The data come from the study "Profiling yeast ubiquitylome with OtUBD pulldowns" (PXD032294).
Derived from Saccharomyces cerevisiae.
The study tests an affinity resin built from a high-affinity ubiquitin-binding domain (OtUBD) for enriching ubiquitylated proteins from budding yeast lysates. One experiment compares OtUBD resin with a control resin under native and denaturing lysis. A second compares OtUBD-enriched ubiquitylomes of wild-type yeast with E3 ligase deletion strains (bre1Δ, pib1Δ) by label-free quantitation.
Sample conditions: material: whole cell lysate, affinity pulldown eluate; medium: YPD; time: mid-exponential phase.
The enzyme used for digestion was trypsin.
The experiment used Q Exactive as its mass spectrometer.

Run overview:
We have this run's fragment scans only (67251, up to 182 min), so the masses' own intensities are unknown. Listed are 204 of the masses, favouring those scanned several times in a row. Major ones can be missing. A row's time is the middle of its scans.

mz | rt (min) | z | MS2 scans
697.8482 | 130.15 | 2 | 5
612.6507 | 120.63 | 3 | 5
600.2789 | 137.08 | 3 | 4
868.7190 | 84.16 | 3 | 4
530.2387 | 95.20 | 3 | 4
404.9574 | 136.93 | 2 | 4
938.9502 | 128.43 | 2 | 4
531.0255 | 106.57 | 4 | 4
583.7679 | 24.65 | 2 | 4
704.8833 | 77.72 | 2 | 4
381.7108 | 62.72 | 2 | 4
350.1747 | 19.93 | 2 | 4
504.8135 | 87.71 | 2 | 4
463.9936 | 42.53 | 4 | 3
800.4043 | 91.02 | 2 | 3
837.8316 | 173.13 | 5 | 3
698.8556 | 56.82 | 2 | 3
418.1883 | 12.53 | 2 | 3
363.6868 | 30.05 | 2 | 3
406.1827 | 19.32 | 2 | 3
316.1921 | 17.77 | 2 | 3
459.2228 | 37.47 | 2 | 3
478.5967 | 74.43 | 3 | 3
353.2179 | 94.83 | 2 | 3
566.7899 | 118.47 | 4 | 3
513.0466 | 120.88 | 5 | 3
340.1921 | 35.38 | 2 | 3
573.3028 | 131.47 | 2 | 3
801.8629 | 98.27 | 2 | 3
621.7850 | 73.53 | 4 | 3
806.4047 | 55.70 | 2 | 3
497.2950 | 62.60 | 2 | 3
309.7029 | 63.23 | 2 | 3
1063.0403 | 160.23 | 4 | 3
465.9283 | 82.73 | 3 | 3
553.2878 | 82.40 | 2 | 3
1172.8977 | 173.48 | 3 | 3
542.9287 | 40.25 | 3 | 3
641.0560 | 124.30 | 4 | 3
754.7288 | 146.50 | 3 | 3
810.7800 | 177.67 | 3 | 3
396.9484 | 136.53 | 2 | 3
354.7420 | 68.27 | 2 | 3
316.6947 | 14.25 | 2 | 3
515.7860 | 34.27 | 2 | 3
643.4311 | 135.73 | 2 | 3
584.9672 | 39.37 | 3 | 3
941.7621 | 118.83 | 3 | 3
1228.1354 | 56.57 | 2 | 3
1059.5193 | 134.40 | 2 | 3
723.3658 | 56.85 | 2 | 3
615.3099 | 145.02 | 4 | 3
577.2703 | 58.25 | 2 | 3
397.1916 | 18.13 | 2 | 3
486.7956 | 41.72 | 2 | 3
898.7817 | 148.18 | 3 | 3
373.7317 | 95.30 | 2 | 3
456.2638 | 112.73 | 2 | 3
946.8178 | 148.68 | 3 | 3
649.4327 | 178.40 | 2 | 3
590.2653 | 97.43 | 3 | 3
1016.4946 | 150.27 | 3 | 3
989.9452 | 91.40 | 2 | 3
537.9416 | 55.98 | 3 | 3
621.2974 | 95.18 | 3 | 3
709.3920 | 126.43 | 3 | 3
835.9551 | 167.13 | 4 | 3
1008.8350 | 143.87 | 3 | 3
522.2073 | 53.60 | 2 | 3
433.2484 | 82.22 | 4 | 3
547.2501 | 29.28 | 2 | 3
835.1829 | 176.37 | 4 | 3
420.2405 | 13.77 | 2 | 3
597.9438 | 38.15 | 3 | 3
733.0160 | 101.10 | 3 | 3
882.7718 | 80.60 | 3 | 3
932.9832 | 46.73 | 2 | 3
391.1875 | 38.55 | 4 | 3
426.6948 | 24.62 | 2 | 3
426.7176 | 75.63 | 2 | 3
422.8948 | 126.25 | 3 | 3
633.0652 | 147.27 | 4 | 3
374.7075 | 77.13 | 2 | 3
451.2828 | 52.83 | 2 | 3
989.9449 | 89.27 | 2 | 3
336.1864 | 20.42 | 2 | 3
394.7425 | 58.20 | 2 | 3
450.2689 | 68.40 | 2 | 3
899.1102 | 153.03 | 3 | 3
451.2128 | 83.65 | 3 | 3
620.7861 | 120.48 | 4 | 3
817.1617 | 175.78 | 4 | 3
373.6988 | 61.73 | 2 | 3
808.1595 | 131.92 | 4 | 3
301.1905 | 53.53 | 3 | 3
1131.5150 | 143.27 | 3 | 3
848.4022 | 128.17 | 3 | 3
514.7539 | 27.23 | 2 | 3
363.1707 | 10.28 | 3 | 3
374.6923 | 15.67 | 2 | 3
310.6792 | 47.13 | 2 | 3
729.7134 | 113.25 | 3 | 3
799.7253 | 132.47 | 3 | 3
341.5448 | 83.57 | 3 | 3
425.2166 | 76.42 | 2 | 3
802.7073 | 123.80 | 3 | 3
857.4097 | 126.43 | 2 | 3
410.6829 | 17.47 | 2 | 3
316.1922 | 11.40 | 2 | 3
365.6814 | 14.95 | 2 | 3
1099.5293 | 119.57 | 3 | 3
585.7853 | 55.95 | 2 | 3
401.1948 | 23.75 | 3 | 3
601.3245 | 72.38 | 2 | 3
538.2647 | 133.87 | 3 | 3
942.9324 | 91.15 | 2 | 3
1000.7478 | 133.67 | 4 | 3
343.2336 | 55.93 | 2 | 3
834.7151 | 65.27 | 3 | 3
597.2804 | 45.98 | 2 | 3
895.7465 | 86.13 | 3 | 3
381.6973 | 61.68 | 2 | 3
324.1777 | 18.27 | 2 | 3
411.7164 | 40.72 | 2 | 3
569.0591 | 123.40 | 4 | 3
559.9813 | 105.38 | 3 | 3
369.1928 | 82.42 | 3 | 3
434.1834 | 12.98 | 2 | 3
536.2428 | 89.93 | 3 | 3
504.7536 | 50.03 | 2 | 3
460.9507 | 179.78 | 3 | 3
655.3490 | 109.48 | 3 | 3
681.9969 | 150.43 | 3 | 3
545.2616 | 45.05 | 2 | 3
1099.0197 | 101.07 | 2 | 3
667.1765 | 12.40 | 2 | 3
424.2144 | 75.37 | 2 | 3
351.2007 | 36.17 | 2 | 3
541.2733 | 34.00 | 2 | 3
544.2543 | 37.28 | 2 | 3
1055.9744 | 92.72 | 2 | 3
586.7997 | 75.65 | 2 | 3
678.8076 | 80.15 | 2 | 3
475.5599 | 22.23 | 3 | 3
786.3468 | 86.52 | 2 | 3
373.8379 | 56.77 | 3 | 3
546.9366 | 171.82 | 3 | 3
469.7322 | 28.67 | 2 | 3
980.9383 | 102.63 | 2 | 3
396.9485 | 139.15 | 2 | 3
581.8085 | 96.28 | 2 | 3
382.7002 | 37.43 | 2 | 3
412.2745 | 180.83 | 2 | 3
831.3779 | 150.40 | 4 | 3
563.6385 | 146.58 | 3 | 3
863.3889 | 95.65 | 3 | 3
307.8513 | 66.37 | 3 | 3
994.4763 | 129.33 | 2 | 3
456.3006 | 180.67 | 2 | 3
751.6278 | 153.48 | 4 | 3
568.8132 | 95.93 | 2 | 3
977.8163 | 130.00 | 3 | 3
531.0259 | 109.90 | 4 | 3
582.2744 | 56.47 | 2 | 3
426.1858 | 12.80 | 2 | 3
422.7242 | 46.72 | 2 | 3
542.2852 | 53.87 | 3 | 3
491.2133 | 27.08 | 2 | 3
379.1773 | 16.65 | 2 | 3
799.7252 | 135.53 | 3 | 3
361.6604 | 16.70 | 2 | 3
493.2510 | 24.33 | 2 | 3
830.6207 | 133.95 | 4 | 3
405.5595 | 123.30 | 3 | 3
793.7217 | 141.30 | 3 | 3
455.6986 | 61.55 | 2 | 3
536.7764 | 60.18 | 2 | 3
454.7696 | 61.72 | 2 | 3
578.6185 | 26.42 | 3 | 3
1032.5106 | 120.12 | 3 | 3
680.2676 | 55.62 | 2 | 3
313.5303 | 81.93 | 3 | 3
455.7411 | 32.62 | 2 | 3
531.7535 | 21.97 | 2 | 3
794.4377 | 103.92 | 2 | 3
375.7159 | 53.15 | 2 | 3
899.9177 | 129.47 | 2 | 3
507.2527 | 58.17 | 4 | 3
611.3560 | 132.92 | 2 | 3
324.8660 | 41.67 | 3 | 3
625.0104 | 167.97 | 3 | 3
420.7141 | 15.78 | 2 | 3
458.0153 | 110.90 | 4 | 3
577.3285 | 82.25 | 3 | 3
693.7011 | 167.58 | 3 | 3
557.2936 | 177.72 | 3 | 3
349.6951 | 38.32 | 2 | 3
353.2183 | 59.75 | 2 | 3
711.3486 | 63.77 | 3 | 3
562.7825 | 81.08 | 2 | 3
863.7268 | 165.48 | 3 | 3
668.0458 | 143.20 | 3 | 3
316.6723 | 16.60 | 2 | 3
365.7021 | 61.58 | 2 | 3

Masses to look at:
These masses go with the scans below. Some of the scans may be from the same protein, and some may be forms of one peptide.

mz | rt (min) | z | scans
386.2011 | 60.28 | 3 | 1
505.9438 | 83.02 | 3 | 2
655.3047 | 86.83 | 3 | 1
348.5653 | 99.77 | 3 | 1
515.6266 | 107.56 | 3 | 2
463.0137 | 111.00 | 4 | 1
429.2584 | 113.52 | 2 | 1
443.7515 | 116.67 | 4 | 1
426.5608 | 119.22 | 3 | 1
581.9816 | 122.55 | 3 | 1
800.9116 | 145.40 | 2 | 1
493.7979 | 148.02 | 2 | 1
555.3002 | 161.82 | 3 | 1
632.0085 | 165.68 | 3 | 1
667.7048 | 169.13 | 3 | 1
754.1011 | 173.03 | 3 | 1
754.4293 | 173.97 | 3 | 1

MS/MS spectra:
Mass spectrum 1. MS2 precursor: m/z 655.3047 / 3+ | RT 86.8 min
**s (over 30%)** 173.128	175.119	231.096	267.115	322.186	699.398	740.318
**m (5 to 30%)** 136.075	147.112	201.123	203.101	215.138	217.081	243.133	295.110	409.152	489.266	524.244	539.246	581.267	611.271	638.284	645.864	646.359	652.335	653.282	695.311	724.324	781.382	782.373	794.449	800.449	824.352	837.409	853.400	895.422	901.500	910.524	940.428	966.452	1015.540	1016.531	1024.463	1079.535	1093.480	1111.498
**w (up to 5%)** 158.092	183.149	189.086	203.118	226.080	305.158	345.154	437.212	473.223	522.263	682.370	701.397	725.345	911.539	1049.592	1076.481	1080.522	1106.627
Annotated peaks:
740.318: y6
322.186: y2
173.128: a2
175.119: y1
524.244: y4
653.282: y5
1093.480: b10-H2O
853.400: y7
940.428: y8
1111.498: b10
201.123: b2
1024.463: b9
781.382: b7
217.081: int ES
895.422: b8
215.138: int LE-CO
243.133: int LE
652.335: b6
189.086: int ES-CO
158.092: y1-NH3
305.158: y2-NH3
437.212: y3
Sequence: SINSHLENESLSESDFR, very high
From: Late endosome and vacuole interface protein 11 (ENV11, P53246)

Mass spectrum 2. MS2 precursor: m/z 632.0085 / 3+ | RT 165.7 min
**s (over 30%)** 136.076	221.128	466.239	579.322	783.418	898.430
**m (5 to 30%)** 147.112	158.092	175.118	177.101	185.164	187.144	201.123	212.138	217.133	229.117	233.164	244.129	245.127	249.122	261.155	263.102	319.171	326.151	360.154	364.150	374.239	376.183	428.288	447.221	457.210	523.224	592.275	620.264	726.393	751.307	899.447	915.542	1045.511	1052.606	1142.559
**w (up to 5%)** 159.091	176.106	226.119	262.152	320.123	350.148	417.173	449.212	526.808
Annotated peaks:
221.128: a2
261.155: y2
364.150: b3
249.122: b2
915.542: y8
147.112: y1
374.239: y3
376.183: int FDL
1052.606: y9
447.221: int DLFA
244.129: y2-NH3
526.808: y9++
Sequence: TFDLFAFHSLIEVLNK, high
From: General negative regulator of transcription subunit 1 (CDC39, P25655)
Probably mixed in: FDYPPMPFDGFLFGSR [z=3] - y1 175.118, y2 262.152, b2 263.102, y3 319.171, y4 466.239, y5 579.322, y6 726.393, b6 751.307, y9 1045.511, y10 1142.559

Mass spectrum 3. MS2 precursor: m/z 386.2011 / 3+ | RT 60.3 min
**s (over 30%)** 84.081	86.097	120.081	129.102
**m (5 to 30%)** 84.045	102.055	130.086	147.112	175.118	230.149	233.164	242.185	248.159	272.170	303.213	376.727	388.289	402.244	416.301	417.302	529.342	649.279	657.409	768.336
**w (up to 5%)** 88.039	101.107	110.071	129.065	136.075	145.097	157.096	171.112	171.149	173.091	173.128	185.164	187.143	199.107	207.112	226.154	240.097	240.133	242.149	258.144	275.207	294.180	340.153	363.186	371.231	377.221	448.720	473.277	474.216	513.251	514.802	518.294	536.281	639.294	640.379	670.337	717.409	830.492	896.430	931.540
Annotated peaks:
120.081: immonium F
129.102: y1-H2O
84.081: immonium K-NH3
86.097: immonium L/I
248.159: y2
147.112: y1
233.164: a2
130.086: y1-NH3
768.336: y6
84.045: immonium E-H2O
242.185: int IK
102.055: immonium E
230.149: y2-H2O
88.039: immonium D
639.294: y5
518.294: b4
363.186: y3
240.133: int KE-H2O
101.107: immonium K
448.720: y7++
173.091: y3-H2O++
896.430: y7
474.216: y4-H2O
258.144: int KE
Sequence: FIKEFEDTK, very high
From: General negative regulator of transcription subunit 1 (CDC39, P25655)
Probably mixed in: KPTLDDVLKK [z=3] - b2 226.154, y2 275.207, y3 388.289, b6 670.337, y6 717.409, y7 830.492, y8 931.540

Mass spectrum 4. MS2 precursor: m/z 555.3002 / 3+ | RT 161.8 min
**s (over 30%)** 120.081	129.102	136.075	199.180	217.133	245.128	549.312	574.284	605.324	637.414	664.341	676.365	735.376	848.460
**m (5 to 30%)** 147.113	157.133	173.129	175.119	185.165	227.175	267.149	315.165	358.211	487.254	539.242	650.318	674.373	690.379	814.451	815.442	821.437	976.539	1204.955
Annotated peaks: nothing assigned
Sequence: unknown

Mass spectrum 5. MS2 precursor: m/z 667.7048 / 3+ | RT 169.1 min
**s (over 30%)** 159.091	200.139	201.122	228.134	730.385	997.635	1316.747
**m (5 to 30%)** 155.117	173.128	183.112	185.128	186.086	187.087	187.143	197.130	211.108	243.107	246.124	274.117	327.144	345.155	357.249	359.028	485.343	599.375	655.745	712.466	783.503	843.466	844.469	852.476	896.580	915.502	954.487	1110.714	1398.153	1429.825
Annotated peaks:
200.139: a2
1316.747: y12
228.134: b2
997.635: y9
159.091: immonium W
1110.714: y10
274.117: int SW
783.503: y7
357.249: y3
327.144: int ASW-H2O
712.466: y6
896.580: y8
185.128: int LA
843.466: y15-NH3++
246.124: int SW-CO
1429.825: y13
345.155: int ASW
211.108: b2-NH3
485.343: y4
Sequence: NLASWLGC(+45.99)ITLALNKPIK, very high
From: General negative regulator of transcription subunit 1 (CDC39, P25655)

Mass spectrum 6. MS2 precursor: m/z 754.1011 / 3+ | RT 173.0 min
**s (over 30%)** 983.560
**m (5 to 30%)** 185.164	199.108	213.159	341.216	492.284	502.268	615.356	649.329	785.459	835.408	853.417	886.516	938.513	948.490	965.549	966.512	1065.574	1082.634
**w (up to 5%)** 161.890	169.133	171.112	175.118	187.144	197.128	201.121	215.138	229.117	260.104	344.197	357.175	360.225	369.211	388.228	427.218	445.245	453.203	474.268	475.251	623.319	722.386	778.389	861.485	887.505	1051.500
Annotated peaks:
983.560: y10
785.459: y8
185.164: a2
492.284: y10++
615.356: y6
1065.574: b10
886.516: y9
502.268: y5
649.329: int PVFTGF
1082.634: y11
213.159: b2
965.549: y10-H2O
341.216: int LLN
199.108: int PT
169.133: int VP-CO
171.112: int GL
197.128: int VP
369.211: int PTGL
388.228: y4
344.197: int PVF
175.118: y1
861.485: b8
445.245: int PVFT
Sequence: IVPVFTGFFGLVPTGLLNGVGR, very high
From: Aspartokinase (HOM3, P10869)

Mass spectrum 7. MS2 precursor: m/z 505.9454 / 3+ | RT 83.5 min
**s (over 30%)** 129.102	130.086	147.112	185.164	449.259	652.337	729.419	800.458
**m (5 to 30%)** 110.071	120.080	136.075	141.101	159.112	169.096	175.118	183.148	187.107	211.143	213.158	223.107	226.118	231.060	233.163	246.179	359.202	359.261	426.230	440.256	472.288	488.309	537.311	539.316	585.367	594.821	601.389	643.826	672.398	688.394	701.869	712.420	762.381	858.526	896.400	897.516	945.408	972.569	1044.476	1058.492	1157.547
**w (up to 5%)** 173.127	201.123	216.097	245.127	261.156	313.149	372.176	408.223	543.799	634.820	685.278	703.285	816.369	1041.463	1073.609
Annotated peaks:
185.164: a2
147.112: y1
129.102: y1-H2O
652.337: y11++
130.086: y1-NH3
246.179: y2
701.869: y12++
213.158: b2
537.311: y9++
594.821: y10++
858.526: y7
601.389: y5
359.261: y3
643.826: y11-NH3++
1157.547: b10
972.569: y8
488.309: y4
712.420: y6-H2O
372.176: int ELE
1073.609: y9
Sequence: LVDDTNKELELVK, very high
From: Aspartokinase (HOM3, P10869)

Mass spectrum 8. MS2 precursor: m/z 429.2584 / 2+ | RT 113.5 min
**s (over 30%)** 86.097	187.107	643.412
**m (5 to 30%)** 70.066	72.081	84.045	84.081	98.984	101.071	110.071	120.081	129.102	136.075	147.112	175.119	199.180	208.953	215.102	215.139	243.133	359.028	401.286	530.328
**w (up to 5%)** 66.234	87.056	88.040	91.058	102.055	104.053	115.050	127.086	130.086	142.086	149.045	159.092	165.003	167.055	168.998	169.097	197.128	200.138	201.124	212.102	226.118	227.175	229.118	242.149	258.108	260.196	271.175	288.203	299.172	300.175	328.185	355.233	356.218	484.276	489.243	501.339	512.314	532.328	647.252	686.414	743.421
Annotated peaks:
86.097: immonium L/I
187.107: a2
643.412: y5
530.328: y4
401.286: y3
72.081: immonium V
215.102: b2
175.119: y1
199.180: int LL-CO
243.133: int IE
84.045: immonium E-H2O
215.139: int IE-CO
227.175: int LL
271.175: y2-NH3
288.203: y2
88.040: a1
328.185: b3
512.314: y4-H2O
102.055: immonium E
356.218: int IEL
Sequence: DVIELLR, very high
From: General negative regulator of transcription subunit 1 (CDC39, P25655)

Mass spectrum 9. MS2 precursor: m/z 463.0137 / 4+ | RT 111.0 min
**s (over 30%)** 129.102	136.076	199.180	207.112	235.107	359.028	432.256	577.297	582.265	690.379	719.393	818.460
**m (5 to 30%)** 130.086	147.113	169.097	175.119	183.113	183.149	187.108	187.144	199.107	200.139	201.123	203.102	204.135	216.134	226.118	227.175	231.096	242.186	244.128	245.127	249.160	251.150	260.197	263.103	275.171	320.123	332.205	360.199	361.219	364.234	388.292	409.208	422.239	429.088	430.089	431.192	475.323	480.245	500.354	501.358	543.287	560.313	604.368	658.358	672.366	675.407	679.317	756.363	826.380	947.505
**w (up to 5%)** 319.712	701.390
Annotated peaks:
129.102: y1-H2O
199.180: a2
719.393: y6
818.460: y7
147.113: y1
130.086: y1-NH3
604.368: y5
227.175: b2
475.323: y4
260.197: y2
242.186: y2-H2O
947.505: y8
360.199: y6++
388.292: y3
Sequence: IILKDFATEVDESKLK, very high
From: General negative regulator of transcription subunit 1 (CDC39, P25655)
Probably mixed in: YRFDPFQAVSR [z=3] - y1 175.119, y3 361.219, y4 432.256, y5 560.313, b4 582.265, b5 679.317

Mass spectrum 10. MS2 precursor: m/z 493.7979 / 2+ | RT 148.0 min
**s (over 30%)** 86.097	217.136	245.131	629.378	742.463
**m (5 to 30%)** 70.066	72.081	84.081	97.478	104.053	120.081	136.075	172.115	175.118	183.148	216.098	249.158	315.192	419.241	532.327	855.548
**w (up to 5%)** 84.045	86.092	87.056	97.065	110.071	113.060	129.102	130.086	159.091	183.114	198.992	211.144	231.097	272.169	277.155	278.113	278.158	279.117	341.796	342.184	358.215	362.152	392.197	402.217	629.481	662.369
Annotated peaks:
629.378: y5
217.136: a2
86.097: immonium L/I
245.131: b2
742.463: y6
315.192: y5++
70.066: immonium P
175.118: y1
104.053: immonium M
419.241: y3
532.327: y4
183.148: int LP-CO
855.548: y7
211.144: int LP
342.184: int PIM
402.217: y3-NH3
358.215: b3
Sequence: MLLPIMLR, very high
From: General negative regulator of transcription subunit 1 (CDC39, P25655)

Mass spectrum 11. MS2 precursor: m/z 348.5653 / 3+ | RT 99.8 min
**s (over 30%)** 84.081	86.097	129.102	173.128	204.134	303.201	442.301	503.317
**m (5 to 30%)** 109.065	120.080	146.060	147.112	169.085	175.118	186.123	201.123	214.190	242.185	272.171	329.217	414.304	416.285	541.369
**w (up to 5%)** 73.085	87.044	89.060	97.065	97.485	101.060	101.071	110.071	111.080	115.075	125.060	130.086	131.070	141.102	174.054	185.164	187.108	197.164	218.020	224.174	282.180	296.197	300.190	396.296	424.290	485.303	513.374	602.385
Annotated peaks:
84.081: immonium K-NH3
86.097: immonium L/I
204.134: y2
303.201: y3
503.317: y5
442.301: b4
129.102: y1-H2O
173.128: int LS-CO
201.123: int LS
147.112: y1
186.123: y2-H2O
414.304: a4
416.285: y4
242.185: b2
329.217: b3
214.190: a2
541.369: b5
424.290: b4-H2O
130.086: y1-NH3
602.385: y6
187.108: y2-NH3
300.190: int SIV
485.303: y5-H2O
513.374: a5
224.174: b2-H2O
282.180: int SIV-H2O
Sequence: KLSIVSLVGK, very high
From: Aspartokinase (HOM3, P10869)

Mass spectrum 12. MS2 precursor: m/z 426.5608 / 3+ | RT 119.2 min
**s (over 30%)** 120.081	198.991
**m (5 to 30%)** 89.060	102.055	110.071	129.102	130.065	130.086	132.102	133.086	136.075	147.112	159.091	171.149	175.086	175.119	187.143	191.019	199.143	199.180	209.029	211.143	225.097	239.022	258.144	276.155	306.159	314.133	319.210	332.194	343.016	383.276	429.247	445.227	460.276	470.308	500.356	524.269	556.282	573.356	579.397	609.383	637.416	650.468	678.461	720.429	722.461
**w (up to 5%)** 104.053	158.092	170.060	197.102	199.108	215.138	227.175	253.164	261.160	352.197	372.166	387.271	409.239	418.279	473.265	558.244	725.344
Annotated peaks:
120.081: immonium F
110.071: immonium H
129.102: y1-H2O
147.112: y1
159.091: immonium W
130.086: y1-NH3
720.429: y6
460.276: y4
258.144: y2-H2O
332.194: int FLA
573.356: y5
276.155: y2
429.247: y7++
102.055: immonium E
306.159: a2
372.166: int SHF
558.244: b4
Sequence: FWSHFLAIEK, very high
From: Late endosome and vacuole interface protein 11 (ENV11, P53246)

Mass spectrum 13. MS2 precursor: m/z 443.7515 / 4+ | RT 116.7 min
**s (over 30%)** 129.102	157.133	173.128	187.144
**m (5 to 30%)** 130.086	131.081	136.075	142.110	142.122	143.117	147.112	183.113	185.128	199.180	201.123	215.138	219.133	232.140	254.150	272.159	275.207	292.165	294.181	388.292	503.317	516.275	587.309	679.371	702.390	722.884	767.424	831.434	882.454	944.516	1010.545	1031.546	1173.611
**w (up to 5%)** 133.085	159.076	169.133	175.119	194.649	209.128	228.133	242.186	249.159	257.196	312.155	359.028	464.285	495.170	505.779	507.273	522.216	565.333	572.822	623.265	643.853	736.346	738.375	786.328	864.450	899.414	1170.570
Annotated peaks:
187.144: a2
129.102: y1-H2O
173.128: int LS-CO
157.133: int AI-CO
136.075: immonium Y
882.454: y7
201.123: int LS
147.112: y1
185.128: int AI
722.884: y12++
215.138: b2
130.086: y1-NH3
275.207: y2
1010.545: y8
254.150: int LSA-H2O
272.159: int LSA
1173.611: y9
679.371: y11++
587.309: y9++
183.113: int LS-H2O
292.165: int YK
131.081: int SA-CO
767.424: y6
388.292: y3
503.317: y4
643.853: y10++
864.450: y7-H2O
159.076: int SA
505.779: y8++
257.196: y2-H2O
194.649: y3++
495.170: int DTYD
242.186: int IK
Sequence: TILSAIYKDTYDIKK, very high
From: General negative regulator of transcription subunit 1 (CDC39, P25655)

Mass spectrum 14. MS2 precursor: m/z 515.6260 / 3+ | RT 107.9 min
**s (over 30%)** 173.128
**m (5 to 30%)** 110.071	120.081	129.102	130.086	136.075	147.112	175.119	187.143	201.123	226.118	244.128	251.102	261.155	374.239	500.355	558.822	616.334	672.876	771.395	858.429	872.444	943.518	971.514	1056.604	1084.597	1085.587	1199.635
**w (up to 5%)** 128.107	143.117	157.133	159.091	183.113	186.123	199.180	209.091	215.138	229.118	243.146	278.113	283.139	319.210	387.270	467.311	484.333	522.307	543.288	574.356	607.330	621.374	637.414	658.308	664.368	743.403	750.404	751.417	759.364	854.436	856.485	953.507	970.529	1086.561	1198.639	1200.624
Annotated peaks:
173.128: a2
129.102: y1-H2O
201.123: b2
672.876: y12++
261.155: y2
971.514: b9
616.334: y11++
558.822: y10++
147.112: y1
244.128: y2-NH3
130.086: y1-NH3
374.239: y3
943.518: a9
856.485: b8
743.403: b7
574.356: y5
664.368: y12-NH3++
229.118: int LD
243.146: y2-H2O
953.507: b9-H2O
183.113: b2-H2O
607.330: y11-H2O++
Sequence: SLLDTGRLDTVINK, very high
From: General negative regulator of transcription subunit 1 (CDC39, P25655)

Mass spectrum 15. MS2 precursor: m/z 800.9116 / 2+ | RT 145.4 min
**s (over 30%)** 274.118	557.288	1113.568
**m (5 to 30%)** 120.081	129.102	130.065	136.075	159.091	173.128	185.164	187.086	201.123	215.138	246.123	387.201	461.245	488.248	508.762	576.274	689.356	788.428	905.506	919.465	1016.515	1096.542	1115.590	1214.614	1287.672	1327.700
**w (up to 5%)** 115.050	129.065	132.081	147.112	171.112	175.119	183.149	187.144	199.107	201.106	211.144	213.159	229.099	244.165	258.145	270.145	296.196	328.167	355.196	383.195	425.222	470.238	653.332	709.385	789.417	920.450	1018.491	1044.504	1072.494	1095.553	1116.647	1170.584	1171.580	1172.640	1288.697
Annotated peaks:
1113.568: y10
274.118: b2
557.288: y10++
1016.515: y9
246.123: a2
461.245: y4
1214.614: y11
215.138: int LT
387.201: b3
508.762: y9++
488.248: b4
159.091: immonium W
689.356: y6
788.428: y7
1327.700: y12
919.465: y8
576.274: y5
1096.542: y10-NH3
185.164: int VL-CO
229.099: int PM
171.112: int TP-CO
175.119: y1
1095.553: y10-H2O
470.238: b4-H2O
425.222: int PPMV
328.167: int PMV
653.332: int PPMVLD
199.107: int TP
213.159: int VL
187.144: int LT-CO
201.106: int PM-CO
Sequence: SWLTPPMVLDATNR, very high
From: General negative regulator of transcription subunit 1 (CDC39, P25655)

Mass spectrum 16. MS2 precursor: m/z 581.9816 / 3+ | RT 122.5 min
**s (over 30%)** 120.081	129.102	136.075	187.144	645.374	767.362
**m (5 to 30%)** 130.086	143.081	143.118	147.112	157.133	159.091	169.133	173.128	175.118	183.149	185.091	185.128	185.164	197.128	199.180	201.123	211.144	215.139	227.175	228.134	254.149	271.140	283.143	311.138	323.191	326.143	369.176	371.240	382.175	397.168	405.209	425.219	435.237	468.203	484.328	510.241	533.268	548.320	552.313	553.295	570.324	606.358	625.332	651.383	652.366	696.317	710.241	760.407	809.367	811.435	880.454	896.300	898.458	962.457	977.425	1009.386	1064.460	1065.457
Annotated peaks:
645.374: y5
199.180: a2
175.118: y1
435.237: y3
962.457: y8
371.240: y3-CH4SO
548.320: y4
898.458: y8-CH4SO
651.383: b6-H2O
323.191: y5++
570.324: b5
760.407: y6
652.366: b6-NH3
553.295: b5-NH3
227.175: b2
552.313: b5-H2O
Sequence: LIQNTVLSDDPILM(+15.99)R, very high
From: General negative regulator of transcription subunit 1 (CDC39, P25655)

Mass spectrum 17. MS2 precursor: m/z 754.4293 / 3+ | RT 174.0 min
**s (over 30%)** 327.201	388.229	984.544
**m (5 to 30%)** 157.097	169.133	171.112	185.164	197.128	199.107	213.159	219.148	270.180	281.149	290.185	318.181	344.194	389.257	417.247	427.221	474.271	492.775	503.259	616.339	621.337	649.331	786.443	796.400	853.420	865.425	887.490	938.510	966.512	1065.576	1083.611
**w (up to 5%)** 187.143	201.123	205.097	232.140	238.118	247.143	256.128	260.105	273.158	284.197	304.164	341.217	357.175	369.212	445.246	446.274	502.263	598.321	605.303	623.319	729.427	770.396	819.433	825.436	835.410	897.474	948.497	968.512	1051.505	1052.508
Against scan 6, the neutral mass is about 0.98 Da heavier. The peaks in common include scan 6's b2, b10 and y4. Moved by the same mass: that scan's y5 to 503.259, y6 to 616.339, y8 to 786.443, y9 to 887.490, y10 to 984.544.
Annotated peaks:
984.544: y10
388.229: y4
786.443: y8
318.181: int FGL
270.180: int GLV
185.164: a2
887.490: y9
492.775: y10++
616.339: y6
417.247: int FGLV
649.331: int PVFTGF
503.259: y5
213.159: b2
1065.576: b10
1083.611: y11
344.194: int PVF
256.128: int PTG
445.246: int PVFT
729.427: y7
369.212: int PTGL
502.263: int PVFTG
238.118: int PTG-H2O
284.197: int GLL
232.140: y2
Sequence: IVPVFTGFFGLVPTGLLN(+0.98)GVGR, very high
From: Aspartokinase (HOM3, P10869)

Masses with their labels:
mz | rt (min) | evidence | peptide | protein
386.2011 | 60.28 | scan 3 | FIKEFEDTK | CDC39
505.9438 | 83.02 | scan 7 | LVDDTNKELELVK | HOM3
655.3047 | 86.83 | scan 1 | SINSHLENESLSESDFR | ENV11
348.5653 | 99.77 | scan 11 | KLSIVSLVGK | HOM3
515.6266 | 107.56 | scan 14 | SLLDTGRLDTVINK | CDC39
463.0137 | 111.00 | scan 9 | IILKDFATEVDESKLK | CDC39
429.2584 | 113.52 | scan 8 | DVIELLR | CDC39
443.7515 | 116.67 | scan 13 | TILSAIYKDTYDIKK | CDC39
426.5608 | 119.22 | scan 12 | FWSHFLAIEK | ENV11
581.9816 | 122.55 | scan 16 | LIQNTVLSDDPILM(+15.99)R | CDC39
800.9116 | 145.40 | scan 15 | SWLTPPMVLDATNR | CDC39
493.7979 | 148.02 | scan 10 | MLLPIMLR | CDC39
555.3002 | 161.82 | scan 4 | unlabelled | -
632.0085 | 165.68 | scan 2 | TFDLFAFHSLIEVLNK | CDC39
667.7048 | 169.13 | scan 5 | NLASWLGC(+45.99)ITLALNKPIK | CDC39
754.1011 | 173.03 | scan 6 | IVPVFTGFFGLVPTGLLNGVGR | HOM3
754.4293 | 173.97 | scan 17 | IVPVFTGFFGLVPTGLLN(+0.98)GVGR | HOM3

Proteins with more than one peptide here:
- Scans 1 and 12: 2 peptides of Late endosome and vacuole interface protein 11 (ENV11, P53246). These scans cover residues 89-98 and 517-533 of its 860 residues.
- Scans 2, 3, 5, 8, 9, 10, 13, 14, 15 and 16: 10 peptides of General negative regulator of transcription subunit 1 (CDC39, P25655). These scans cover residues 223-236, 461-474, 533-548, 617-623, 882-899, 1122-1137, 1513-1527, 1548-1556, 1761-1768 and 1907-1921 of its 2108 residues.
- Scans 6, 7, 11 and 17: 3 peptides of Aspartokinase (HOM3, P10869). These scans cover residues 110-122, 209-230 and 436-445 of its 527 residues.